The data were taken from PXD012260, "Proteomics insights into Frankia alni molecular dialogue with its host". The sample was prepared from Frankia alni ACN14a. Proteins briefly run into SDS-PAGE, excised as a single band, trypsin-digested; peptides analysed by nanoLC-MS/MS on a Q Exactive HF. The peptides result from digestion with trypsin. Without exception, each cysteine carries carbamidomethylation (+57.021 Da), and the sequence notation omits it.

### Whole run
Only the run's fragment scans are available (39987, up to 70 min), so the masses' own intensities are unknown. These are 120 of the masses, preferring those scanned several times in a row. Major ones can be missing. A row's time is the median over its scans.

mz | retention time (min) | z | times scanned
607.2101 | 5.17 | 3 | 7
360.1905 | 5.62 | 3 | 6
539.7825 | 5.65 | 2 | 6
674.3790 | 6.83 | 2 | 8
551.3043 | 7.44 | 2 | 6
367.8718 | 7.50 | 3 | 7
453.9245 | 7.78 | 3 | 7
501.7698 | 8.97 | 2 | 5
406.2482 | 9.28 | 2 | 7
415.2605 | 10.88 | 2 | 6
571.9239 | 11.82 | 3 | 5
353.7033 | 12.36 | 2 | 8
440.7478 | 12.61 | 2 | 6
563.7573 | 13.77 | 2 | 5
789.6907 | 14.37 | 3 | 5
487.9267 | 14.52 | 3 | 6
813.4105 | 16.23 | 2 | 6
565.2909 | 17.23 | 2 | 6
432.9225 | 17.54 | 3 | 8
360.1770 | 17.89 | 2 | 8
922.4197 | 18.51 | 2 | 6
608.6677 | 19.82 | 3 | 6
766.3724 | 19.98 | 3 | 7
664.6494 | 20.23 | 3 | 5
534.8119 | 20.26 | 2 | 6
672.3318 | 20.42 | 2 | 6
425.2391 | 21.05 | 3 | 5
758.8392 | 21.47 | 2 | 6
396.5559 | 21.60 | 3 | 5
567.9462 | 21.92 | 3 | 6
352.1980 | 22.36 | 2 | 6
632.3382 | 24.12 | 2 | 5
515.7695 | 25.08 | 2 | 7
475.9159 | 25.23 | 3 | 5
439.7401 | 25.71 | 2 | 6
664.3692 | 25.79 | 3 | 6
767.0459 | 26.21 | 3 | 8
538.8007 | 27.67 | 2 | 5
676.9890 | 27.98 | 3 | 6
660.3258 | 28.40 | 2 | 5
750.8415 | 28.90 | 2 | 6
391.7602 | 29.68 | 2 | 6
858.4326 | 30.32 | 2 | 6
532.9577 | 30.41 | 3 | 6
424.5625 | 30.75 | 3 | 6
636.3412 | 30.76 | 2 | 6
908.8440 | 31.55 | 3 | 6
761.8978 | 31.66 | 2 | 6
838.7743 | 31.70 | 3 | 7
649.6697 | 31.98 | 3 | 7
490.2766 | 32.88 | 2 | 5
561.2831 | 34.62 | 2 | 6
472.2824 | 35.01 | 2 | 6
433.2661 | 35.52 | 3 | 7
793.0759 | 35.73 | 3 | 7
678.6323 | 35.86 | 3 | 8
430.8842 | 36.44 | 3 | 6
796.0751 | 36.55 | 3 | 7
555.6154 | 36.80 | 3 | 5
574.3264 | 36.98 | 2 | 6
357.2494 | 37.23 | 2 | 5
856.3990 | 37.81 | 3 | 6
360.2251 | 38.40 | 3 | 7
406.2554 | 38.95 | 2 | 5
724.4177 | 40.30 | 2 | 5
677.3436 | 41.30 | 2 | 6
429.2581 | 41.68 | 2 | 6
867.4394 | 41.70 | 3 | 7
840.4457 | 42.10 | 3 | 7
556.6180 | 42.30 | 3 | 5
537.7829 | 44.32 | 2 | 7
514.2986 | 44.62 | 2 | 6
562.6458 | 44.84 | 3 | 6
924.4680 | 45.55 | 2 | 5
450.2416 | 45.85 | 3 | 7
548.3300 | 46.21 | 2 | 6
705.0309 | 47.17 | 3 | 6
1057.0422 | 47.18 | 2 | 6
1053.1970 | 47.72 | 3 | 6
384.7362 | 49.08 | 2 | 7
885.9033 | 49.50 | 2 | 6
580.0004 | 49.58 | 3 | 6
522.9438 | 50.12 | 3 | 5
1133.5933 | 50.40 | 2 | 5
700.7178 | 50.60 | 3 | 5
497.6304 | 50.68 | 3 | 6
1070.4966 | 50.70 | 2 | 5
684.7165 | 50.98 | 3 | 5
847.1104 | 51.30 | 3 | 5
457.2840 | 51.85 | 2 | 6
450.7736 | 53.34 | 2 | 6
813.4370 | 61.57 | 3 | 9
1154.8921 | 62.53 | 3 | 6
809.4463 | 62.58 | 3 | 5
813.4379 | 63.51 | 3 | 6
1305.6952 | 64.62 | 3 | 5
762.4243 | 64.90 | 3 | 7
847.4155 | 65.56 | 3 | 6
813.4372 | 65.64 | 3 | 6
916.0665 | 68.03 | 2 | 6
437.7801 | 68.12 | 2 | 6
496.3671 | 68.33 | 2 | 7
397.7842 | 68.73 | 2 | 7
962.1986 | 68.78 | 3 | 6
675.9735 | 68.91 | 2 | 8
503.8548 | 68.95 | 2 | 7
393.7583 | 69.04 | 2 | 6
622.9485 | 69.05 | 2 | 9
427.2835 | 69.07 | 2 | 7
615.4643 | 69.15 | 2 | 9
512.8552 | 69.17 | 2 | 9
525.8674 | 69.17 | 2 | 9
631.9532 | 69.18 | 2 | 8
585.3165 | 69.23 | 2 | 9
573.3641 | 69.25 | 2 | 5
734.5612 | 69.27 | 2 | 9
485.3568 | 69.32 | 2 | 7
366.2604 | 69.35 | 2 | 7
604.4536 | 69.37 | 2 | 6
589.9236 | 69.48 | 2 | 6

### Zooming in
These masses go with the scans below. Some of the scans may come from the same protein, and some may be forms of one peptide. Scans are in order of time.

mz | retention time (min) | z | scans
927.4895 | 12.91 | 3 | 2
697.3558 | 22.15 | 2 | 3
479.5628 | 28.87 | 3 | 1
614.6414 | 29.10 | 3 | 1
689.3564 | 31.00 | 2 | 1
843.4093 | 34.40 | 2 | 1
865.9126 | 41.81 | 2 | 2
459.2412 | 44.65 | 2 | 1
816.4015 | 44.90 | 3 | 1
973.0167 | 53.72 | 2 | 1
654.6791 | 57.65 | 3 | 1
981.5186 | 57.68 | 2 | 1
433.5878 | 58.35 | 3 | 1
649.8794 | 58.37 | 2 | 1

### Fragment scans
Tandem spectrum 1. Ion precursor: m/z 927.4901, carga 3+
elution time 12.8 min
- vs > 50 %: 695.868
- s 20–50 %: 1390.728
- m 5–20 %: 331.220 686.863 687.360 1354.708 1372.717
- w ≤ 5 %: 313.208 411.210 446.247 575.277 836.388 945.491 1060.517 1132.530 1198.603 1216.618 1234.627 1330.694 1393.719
Peak labels: none made
Sequence: no peptide assigned

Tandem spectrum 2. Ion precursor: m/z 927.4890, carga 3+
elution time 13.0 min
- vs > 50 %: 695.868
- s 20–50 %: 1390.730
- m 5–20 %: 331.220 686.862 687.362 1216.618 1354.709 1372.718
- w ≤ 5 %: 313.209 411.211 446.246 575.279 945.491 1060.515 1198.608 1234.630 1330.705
Peak labels: none made
Sequence: no reliable match

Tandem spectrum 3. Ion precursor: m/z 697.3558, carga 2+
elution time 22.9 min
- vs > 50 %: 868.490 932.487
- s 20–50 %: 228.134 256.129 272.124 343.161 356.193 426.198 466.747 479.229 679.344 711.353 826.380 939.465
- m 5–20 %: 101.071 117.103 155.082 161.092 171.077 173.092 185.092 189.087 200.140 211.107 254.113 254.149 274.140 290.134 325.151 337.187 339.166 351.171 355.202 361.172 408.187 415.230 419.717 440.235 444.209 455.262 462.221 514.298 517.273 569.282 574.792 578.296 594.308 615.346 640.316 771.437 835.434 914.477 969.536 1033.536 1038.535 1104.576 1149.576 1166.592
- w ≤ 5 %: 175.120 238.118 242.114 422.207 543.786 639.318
Peak labels:
155.082 → int PG
161.092 → a(2)
171.077 → b(2)-H2O
173.092 → int TA
189.087 → b(2)
228.134 → int VGA
238.118 → int TPG-H2O
254.149 → int PGV
256.129 → int TPG
272.124 → b(3)-H2O
274.140 → int TAT
290.134 → b(3)
343.161 → b(4)-H2O
351.171 → y(3)
361.172 → b(4)
415.230 → y(5)-CH4SO
422.207 → y(4)
444.209 → b(5)-H2O
462.221 → b(5)
466.747 → y(10)++
479.229 → y(5)
514.298 → y(6)-CH4SO
517.273 → y(11)++
543.786 → y(12)-H2O++
578.296 → y(6)
594.308 → y(13)-H2O++
615.346 → y(7)-CH4SO
679.344 → y(7)
771.437 → y(9)-CH4SO
835.434 → y(9)
868.490 → y(10)-CH4SO
914.477 → y(10)-H2O
932.487 → y(10)
969.536 → y(11)-CH4SO
1033.536 → y(11)
1104.576 → y(12)
Sequence: TSTATPGVTVGAM(ox)GK
Confidence in the match: 0.99
From: Arginine biosynthesis bifunctional protein ArgJ (argJ, Q0RFA7)

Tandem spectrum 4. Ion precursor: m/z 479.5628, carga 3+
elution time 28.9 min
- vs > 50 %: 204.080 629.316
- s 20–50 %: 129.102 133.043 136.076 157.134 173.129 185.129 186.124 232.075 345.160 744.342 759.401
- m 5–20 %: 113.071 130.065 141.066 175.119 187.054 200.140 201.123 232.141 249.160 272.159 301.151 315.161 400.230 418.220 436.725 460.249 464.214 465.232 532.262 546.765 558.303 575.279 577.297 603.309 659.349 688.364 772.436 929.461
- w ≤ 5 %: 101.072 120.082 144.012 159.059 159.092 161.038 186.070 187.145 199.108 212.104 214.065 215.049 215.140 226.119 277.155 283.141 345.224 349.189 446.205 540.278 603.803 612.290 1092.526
Peak labels:
133.043 → a(1)
136.076 → immonium Y
159.092 → immonium W
175.119 → y(1)
186.124 → int GK
204.080 → a(2)
212.104 → int PN
214.065 → b(2)-H2O
232.075 → b(2)
232.141 → y(2)
249.160 → int LY-CO
277.155 → int LY
301.151 → int GKD
315.161 → y(5)++
345.160 → b(3)
349.189 → int YGK
418.220 → y(3)
436.725 → y(7)++
464.214 → int YGKD
465.232 → y(8)++
532.262 → y(4)
546.765 → y(9)++
603.309 → y(10)++
612.290 → y(5)-NH3
629.316 → y(5)
744.342 → y(6)
929.461 → y(8)
1092.526 → y(9)
Sequence: CALYGKDPNWGR
Confidence in the match: 0.99
From: Arginine biosynthesis bifunctional protein ArgJ (argJ, Q0RFA7)
Apparently also in the isolation window: ALLTGTPAGR [z=2] - b(2) 185.129, y(4) 400.230, y(6) 558.303, y(7) 659.349, y(8) 772.436

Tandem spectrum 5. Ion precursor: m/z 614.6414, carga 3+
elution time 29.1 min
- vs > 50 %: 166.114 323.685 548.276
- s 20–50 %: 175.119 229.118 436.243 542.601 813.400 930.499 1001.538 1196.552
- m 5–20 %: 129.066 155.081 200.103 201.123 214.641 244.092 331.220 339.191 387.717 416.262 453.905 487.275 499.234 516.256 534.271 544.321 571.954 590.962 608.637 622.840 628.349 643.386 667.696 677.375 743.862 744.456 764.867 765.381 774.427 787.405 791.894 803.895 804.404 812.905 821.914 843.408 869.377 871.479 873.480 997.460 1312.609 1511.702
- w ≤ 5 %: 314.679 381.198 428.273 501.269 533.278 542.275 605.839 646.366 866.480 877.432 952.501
Peak labels:
129.066 → b(2)
155.081 → int PG
166.114 → y(2)++
175.119 → y(1)
200.103 → b(3)
201.123 → int LS
229.118 → int DL
314.679 → y(5)-H2O++
323.685 → y(5)++
331.220 → y(2)
381.198 → y(6)++
487.275 → y(8)++
516.256 → y(4)-NH3
533.278 → y(4)
548.276 → y(14)+++
571.954 → y(15)+++
590.962 → y(16)+++
608.637 → precursor-H2O+++
622.840 → y(10)++
628.349 → y(5)-H2O
646.366 → y(5)
764.867 → y(13)-NH3++
812.905 → y(14)-H2O++
813.400 → y(14)-NH3++
821.914 → y(14)++
869.377 → b(9)
877.432 → y(16)-NH3++
1196.552 → b(12)
1511.702 → b(15)
Sequence: AGAPGEDRDLVDLSDRR
Confidence in the match: 0.99
From: Arginine biosynthesis bifunctional protein ArgJ (argJ, Q0RFA7)

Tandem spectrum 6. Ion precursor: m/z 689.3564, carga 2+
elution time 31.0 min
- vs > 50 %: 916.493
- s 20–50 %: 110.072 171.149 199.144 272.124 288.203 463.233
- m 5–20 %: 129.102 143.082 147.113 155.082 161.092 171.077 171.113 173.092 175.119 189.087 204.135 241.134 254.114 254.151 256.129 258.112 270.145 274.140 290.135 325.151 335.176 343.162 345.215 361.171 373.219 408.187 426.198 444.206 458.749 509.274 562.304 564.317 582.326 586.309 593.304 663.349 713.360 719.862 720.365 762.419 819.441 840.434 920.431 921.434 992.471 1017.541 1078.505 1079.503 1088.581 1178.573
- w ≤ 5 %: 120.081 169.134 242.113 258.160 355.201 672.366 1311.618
Relative to scan 3, the neutral mass is about 16.00 Da lighter. Shared peaks include scan 3's b(2), b(3) and b(4). Moved by the same mass: scan 3's y(3) to 335.176, y(5) to 463.233, y(6) to 562.304, y(7) to 663.349, y(9) to 819.441.
Peak labels:
129.102 → y(1)-H2O
147.113 → y(1)
155.082 → int PG
161.092 → a(2)
171.077 → b(2)-H2O
173.092 → int TA
189.087 → b(2)
204.135 → y(2)
254.151 → int PGV
256.129 → int TPG
270.145 → int ATP
272.124 → b(3)-H2O
274.140 → int TAT
290.135 → b(3)
335.176 → y(3)
343.162 → b(4)-H2O
361.171 → b(4)
444.206 → b(5)-H2O
458.749 → y(10)++
463.233 → y(5)
509.274 → y(11)++
562.304 → y(6)
586.309 → y(13)-H2O++
663.349 → y(7)
762.419 → y(8)
819.441 → y(9)
916.493 → y(10)
1017.541 → y(11)
1088.581 → y(12)
Sequence: TSTATPGVTVGAMGK
Confidence in the match: 0.99
From: Arginine biosynthesis bifunctional protein ArgJ (argJ, Q0RFA7)

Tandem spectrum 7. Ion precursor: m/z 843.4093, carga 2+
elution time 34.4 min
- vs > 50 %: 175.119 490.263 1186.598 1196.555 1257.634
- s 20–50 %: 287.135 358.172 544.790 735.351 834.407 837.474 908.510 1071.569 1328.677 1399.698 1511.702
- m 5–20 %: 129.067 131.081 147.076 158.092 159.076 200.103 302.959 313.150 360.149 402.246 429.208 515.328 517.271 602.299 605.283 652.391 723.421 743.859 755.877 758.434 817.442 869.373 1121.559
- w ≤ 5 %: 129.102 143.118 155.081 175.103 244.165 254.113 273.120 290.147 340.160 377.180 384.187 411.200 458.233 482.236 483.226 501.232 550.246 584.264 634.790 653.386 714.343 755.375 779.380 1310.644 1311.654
Relative to scan 5, the neutral mass is about 156.10 Da lighter. The peaks in common include that scan's b(2), b(3), b(9), b(12), b(15) and y(1). Moved by the same mass, divided by the ion's charge: that scan's y(4) to 377.180 (y(3) here), y(5) to 490.263 (y(4) here), y(10)++ to 544.790 (y(9)++ here), y(14)++ to 743.859 (y(13)++ here).
Peak labels:
129.067 → b(2)
155.081 → int PG
158.092 → y(1)-NH3
175.119 → y(1)
200.103 → b(3)
273.120 → y(2)-NH3
290.147 → y(2)
360.149 → y(3)-NH3
377.180 → y(3)
483.226 → b(6)
490.263 → y(4)
544.790 → y(9)++
602.299 → y(10)++
605.283 → y(5)
735.351 → y(13)-NH3++
743.859 → y(13)++
779.380 → y(14)++
817.442 → y(7)
834.407 → precursor-H2O++
869.373 → b(9)
1196.555 → b(12)
1511.702 → b(15)
Sequence: AGAPGEDRDLVDLSDR
Confidence in the match: 0.99
From: Arginine biosynthesis bifunctional protein ArgJ (argJ, Q0RFA7)
Apparently also in the isolation window: SAQAAADYANAHLGGLR [z=2] - b(2) 159.076, b(3) 287.135, b(4) 358.172, y(4) 402.246, b(5) 429.208, y(5) 515.328, y(6) 652.391, y(8) 837.474, y(9) 908.510, y(10) 1071.569, y(11) 1186.598, y(12) 1257.634, y(13) 1328.677

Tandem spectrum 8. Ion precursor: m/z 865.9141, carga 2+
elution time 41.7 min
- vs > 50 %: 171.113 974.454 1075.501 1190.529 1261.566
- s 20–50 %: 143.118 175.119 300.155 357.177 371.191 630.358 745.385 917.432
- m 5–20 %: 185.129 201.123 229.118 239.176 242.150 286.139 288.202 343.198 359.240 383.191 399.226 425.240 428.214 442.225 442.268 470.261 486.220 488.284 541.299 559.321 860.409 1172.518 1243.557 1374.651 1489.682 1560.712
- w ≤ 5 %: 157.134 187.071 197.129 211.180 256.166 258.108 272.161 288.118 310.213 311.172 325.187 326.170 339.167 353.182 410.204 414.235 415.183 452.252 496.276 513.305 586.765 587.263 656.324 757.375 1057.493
Peak labels:
143.118 → a(2)
157.134 → int LA-CO
171.113 → b(2)
175.119 → y(1)
185.129 → int LA
187.071 → int AD
201.123 → int DL-CO
229.118 → int DL
242.150 → b(3)
258.108 → int DAA
286.139 → int VAD
288.118 → int ADT
288.202 → y(2)
300.155 → int ADL
339.167 → b(4)-H2O
357.177 → b(4)
359.240 → y(3)
371.191 → int ADLA
399.226 → int VADL
415.183 → int DLAD
442.268 → a(5)
452.252 → b(5)-H2O
470.261 → b(5)
488.284 → y(4)
513.305 → a(6)
541.299 → b(6)
559.321 → y(5)
586.765 → y(12)-H2O++
587.263 → y(12)-H2O++ iso1
630.358 → y(6)
656.324 → b(7)
745.385 → y(7)
757.375 → b(8)
860.409 → y(8)
917.432 → y(9)
974.454 → y(10)
1057.493 → y(11)-H2O
1075.501 → y(11)
1190.529 → y(12)
1261.566 → y(13)
1374.651 → y(14)
1489.682 → y(15)
1560.712 → y(16)
Sequence: AVADLADTGGDDAAEAIR
Confidence in the match: 0.99
From: Arginine biosynthesis bifunctional protein ArgJ (argJ, Q0RFA7)

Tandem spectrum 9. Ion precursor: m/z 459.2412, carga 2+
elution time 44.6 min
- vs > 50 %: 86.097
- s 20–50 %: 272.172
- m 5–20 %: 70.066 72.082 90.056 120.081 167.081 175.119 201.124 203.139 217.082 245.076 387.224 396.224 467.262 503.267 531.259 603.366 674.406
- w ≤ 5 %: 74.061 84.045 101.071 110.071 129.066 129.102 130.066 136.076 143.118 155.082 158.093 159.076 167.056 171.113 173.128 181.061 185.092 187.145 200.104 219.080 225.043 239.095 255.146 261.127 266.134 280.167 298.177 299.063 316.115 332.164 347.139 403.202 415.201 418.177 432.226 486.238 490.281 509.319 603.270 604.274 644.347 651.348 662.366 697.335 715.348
Peak labels:
70.066 → immonium P
86.097 → immonium L/I
90.056 → y(1)
101.071 → a(2)
129.066 → b(2)
167.081 → int PS-H2O
173.128 → int SL-CO
185.092 → int PS
200.104 → b(3)
201.124 → int SL
203.139 → y(2)
219.080 → int AM(ox)
261.127 → int M(ox)L
280.167 → int PSL-H2O
298.177 → int PSL
332.164 → int AM(ox)L
347.139 → b(4)
387.224 → y(4)
396.224 → b(5)-CH4SO
403.202 → int AAM(ox)L
467.262 → b(6)-CH4SO
503.267 → a(6)
531.259 → b(6)
651.348 → b(8)-CH4SO
697.335 → b(8)-H2O
715.348 → b(8)
Sequence: GAAM(ox)LAPSLA
Confidence in the match: 0.99
From: Arginine biosynthesis bifunctional protein ArgJ (argJ, Q0RFA7)

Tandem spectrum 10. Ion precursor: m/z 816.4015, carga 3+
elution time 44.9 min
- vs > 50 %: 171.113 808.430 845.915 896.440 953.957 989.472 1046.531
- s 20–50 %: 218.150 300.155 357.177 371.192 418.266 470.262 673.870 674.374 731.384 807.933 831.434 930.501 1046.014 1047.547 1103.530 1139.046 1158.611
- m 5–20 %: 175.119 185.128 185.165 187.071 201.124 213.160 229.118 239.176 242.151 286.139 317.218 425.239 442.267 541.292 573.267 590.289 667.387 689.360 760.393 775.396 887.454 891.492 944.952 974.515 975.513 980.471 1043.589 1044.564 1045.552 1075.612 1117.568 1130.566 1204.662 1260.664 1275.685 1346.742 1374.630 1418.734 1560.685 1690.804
Relative to scan 8, this peptide measures about 716.37 Da heavier. The peaks in common include that scan's b(2), b(3), b(4), b(5) and b(6). Shifted by that mass: scan 8's y(1) to 891.492 (y(8) here), y(3) to 1075.612 (y(10) here), y(4) to 1204.662 (y(11) here), y(5) to 1275.685 (y(12) here), y(6) to 1346.742 (y(13) here).
Peak labels:
171.113 → b(2)
185.128 → int LA
187.071 → int AD
201.124 → y(2)-NH3
218.150 → y(2)
229.118 → int DL
242.151 → b(3)
286.139 → int VAD
300.155 → int ADL
317.218 → y(3)
357.177 → b(4)
371.192 → int ADLA
418.266 → y(4)
442.267 → a(5)
470.262 → b(5)
541.292 → b(6)
673.870 → y(13)++
674.374 → y(13)++ iso1
731.384 → y(14)++
845.915 → y(17)++
891.492 → y(8)
896.440 → y(18)++
944.952 → y(19)-H2O++
953.957 → y(19)++
980.471 → y(20)-H2O++
989.472 → y(20)++
1046.014 → y(21)++
1075.612 → y(10)
1103.530 → y(22)++
1139.046 → y(23)++
1204.662 → y(11)
1275.685 → y(12)
1346.742 → y(13)
Sequence: AVADLADTGGDDAAEAIRTTDTVAK
Confidence in the match: 0.99
From: Arginine biosynthesis bifunctional protein ArgJ (argJ, Q0RFA7)

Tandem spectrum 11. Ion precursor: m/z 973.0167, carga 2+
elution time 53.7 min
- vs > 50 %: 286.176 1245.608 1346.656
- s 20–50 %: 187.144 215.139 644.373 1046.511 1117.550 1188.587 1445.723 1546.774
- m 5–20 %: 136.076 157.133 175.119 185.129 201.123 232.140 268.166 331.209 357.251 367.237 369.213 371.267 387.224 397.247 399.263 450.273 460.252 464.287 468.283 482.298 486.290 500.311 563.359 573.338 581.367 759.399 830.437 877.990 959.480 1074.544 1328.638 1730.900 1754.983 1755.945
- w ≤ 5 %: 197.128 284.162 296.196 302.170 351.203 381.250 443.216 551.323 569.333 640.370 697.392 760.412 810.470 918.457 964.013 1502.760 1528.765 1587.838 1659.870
Peak labels:
157.133 → int IA-CO
175.119 → y(1)
185.129 → int IA
187.144 → a(2)
197.128 → b(2)-H2O
201.123 → int TV
215.139 → b(2)
232.140 → y(2)
268.166 → b(3)-H2O
284.162 → int TVT-H2O
286.176 → b(3)
302.170 → int TVT
331.209 → y(3)
371.267 → a(4)
381.250 → b(4)-H2O
399.263 → b(4)
460.252 → y(4)
482.298 → b(5)-H2O
500.311 → b(5)
573.338 → y(5)
581.367 → b(6)-H2O
644.373 → y(6)
759.399 → y(7)
810.470 → b(9)-H2O
830.437 → y(8)
959.480 → y(9)
964.013 → precursor-H2O++
1046.511 → y(10)
1117.550 → y(11)
1188.587 → y(12)
1245.608 → y(13)
1328.638 → y(14)-H2O
1346.656 → y(14)
1445.723 → y(15)
1528.765 → y(16)-H2O
1546.774 → y(16)
1659.870 → y(17)
1730.900 → y(18)
Sequence: TIAITVTGAASEADALEVGR
Confidence in the match: 0.99
From: Arginine biosynthesis bifunctional protein ArgJ (argJ, Q0RFA7)

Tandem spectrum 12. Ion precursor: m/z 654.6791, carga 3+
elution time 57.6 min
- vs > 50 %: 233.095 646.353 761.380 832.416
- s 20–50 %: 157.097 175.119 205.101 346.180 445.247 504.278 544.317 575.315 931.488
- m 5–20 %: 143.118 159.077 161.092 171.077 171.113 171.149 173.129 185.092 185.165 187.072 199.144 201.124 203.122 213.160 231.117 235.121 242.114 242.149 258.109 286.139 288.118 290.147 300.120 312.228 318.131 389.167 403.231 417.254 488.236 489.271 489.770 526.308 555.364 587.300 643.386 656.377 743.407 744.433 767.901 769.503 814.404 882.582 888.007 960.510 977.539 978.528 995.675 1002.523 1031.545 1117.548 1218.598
Peak labels:
143.118 → int AV-CO
159.077 → int DA-CO
171.113 → int AV
171.149 → int VV-CO
173.129 → int VT-CO
175.119 → y(1)
185.165 → int LV-CO
187.072 → int DA
199.144 → int VV
201.124 → int VT
205.101 → a(2)
213.160 → int LV
233.095 → b(2)
242.149 → int AVA
258.109 → int ADA
286.139 → int DAV
288.118 → int TDA
290.147 → y(2)
300.120 → int TTD-H2O
312.228 → int LVV
318.131 → int TTD
346.180 → b(3)
389.167 → int TTDA
403.231 → y(3)
417.254 → a(4)
445.247 → b(4)
504.278 → y(4)
526.308 → b(5)-H2O
544.317 → b(5)
575.315 → y(5)
643.386 → b(6)
646.353 → y(6)
744.433 → b(7)
761.380 → y(7)
814.404 → y(8)-H2O
832.416 → y(8)
931.488 → y(9)
960.510 → b(9)
1002.523 → y(10)
1031.545 → b(10)
1117.548 → y(11)
1218.598 → y(12)
Sequence: TMLVVVTTDAVADAATLDR
Confidence in the match: 0.99
From: Arginine biosynthesis bifunctional protein ArgJ (argJ, Q0RFA7)

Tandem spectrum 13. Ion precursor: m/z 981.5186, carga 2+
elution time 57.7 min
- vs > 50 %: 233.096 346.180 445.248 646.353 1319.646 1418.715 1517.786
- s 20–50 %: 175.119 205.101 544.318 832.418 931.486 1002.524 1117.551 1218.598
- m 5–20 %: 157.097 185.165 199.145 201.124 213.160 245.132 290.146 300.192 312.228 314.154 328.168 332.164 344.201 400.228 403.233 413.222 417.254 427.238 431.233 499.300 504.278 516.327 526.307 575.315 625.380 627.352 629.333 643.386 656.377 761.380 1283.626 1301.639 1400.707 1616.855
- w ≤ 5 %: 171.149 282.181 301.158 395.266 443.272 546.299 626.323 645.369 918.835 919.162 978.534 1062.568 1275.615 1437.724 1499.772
The same neutral mass as scan 12, in a different charge state and at about the same time. The peaks in common include scan 12's y(5), y(6), y(7), y(8), y(9), y(10), y(11) and y(12).
Peak labels:
171.149 → int VV-CO
175.119 → y(1)
185.165 → int LV-CO
199.145 → int VV
201.124 → int VT
205.101 → a(2)
213.160 → int LV
233.096 → b(2)
245.132 → int ML
282.181 → int VVT-H2O
290.146 → y(2)
300.192 → int VVT
312.228 → int LVV
328.168 → b(3)-H2O
344.201 → int MLV
346.180 → b(3)
403.233 → y(3)
417.254 → a(4)
427.238 → b(4)-H2O
443.272 → int MLVV
445.248 → b(4)
504.278 → y(4)
526.307 → b(5)-H2O
544.318 → b(5)
575.315 → y(5)
625.380 → b(6)-H2O
629.333 → y(6)-NH3
643.386 → b(6)
646.353 → y(6)
761.380 → y(7)
832.418 → y(8)
931.486 → y(9)
1002.524 → y(10)
1117.551 → y(11)
1218.598 → y(12)
1301.639 → y(13)-H2O
1319.646 → y(13)
1400.707 → y(14)-H2O
1418.715 → y(14)
1499.772 → y(15)-H2O
1517.786 → y(15)
1616.855 → y(16)
Sequence: TMLVVVTTDAVADAATLDR
Confidence in the match: 0.99
From: Arginine biosynthesis bifunctional protein ArgJ (argJ, Q0RFA7)

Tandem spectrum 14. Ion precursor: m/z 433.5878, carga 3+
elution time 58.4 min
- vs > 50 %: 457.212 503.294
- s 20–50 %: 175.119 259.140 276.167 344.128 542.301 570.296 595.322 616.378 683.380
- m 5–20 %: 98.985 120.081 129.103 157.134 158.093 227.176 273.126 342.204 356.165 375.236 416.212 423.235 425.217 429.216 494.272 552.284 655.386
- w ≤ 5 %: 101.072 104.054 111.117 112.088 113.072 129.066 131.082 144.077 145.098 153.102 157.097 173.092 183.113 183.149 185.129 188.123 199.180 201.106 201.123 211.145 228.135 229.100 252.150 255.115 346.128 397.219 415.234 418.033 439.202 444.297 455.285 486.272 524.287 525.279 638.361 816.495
Peak labels:
101.072 → int AG-CO
104.054 → immonium M
112.088 → immonium R-NH3
129.066 → int AG
129.103 → int GV-CO
157.097 → int GV
157.134 → int LA-CO
158.093 → y(1)-NH3
175.119 → y(1)
183.113 → int VT-H2O
183.149 → a(2)
185.129 → int LA
188.123 → y(3)++
199.180 → int IL-CO
201.106 → int PM-CO
201.123 → int VT
211.145 → b(2)
227.176 → int IL
228.135 → int AGV
229.100 → int PM
252.150 → y(5)++
259.140 → y(2)-NH3
276.167 → y(2)
342.204 → int DIL
344.128 → int PMD
375.236 → y(3)
415.234 → y(4)-NH3
429.216 → a(4)
439.202 → b(4)-H2O
455.285 → int DILL
457.212 → b(4)
486.272 → y(5)-NH3
503.294 → y(5)
542.301 → a(5)
552.284 → b(5)-H2O
570.296 → b(5)
616.378 → y(6)
655.386 → a(6)
683.380 → b(6)
Sequence: LPMDILLAGVTR
Confidence in the match: 0.99
From: Arginine biosynthesis bifunctional protein ArgJ (argJ, Q0RFA7)

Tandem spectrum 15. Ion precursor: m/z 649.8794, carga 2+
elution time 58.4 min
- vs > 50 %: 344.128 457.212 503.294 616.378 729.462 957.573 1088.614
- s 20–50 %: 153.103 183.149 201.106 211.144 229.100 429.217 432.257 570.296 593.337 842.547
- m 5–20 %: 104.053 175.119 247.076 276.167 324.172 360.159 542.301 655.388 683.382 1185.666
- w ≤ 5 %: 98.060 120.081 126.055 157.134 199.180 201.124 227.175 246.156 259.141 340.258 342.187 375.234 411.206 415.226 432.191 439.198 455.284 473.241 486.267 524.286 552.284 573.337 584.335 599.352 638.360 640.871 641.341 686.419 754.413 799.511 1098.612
Same neutral mass as scan 14, in a different charge state and at about the same time. Recurring here: scan 14's b(4), b(5), b(6), y(1), y(2), y(3), y(5) and y(6).
Peak labels:
104.053 → immonium M
175.119 → y(1)
183.149 → a(2)
199.180 → int IL-CO
201.106 → int PM-CO
201.124 → int VT
211.144 → b(2)
227.175 → int IL
229.100 → int PM
247.076 → int MD
259.141 → y(2)-NH3
276.167 → y(2)
324.172 → b(3)-H2O
340.258 → int ILL
342.187 → b(3)
344.128 → int PMD
360.159 → int MDI
375.234 → y(3)
415.226 → y(4)-NH3
429.217 → a(4)
432.257 → y(4)
439.198 → b(4)-H2O
455.284 → int DILL
457.212 → b(4)
473.241 → int MDIL
486.267 → y(5)-NH3
503.294 → y(5)
542.301 → a(5)
552.284 → b(5)-H2O
570.296 → b(5)
584.335 → y(11)-H2O++
593.337 → y(11)++
599.352 → y(6)-NH3
616.378 → y(6)
640.871 → precursor-H2O++
655.388 → a(6)
683.382 → b(6)
729.462 → y(7)
842.547 → y(8)
957.573 → y(9)
1088.614 → y(10)
1185.666 → y(11)
Sequence: LPMDILLAGVTR
Confidence in the match: 0.99
From: Arginine biosynthesis bifunctional protein ArgJ (argJ, Q0RFA7)

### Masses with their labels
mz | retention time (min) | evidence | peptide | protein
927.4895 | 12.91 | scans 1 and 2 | unlabelled | -
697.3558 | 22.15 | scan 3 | TSTATPGVTVGAM(ox)GK | argJ
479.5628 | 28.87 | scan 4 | CALYGKDPNWGR | argJ
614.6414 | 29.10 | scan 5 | AGAPGEDRDLVDLSDRR | argJ
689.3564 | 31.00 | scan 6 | TSTATPGVTVGAMGK | argJ
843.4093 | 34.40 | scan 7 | AGAPGEDRDLVDLSDR | argJ
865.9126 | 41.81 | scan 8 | AVADLADTGGDDAAEAIR | argJ
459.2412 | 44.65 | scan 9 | GAAM(ox)LAPSLA | argJ
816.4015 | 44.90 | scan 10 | AVADLADTGGDDAAEAIRTTDTVAK | argJ
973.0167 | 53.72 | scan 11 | TIAITVTGAASEADALEVGR | argJ
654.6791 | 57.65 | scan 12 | TMLVVVTTDAVADAATLDR | argJ
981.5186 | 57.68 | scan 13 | TMLVVVTTDAVADAATLDR | argJ
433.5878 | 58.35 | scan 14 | LPMDILLAGVTR | argJ
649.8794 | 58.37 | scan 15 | LPMDILLAGVTR | argJ

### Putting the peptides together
- Scans 3, 4, 5, 6, 7, 8, 9, 10, 11, 12, 13, 14 and 15: 10 peptides of Arginine biosynthesis bifunctional protein ArgJ (argJ, Q0RFA7). These scans cover residues 116-152, 157-200, 267-286, 296-307 and 336-352 of its 386 residues.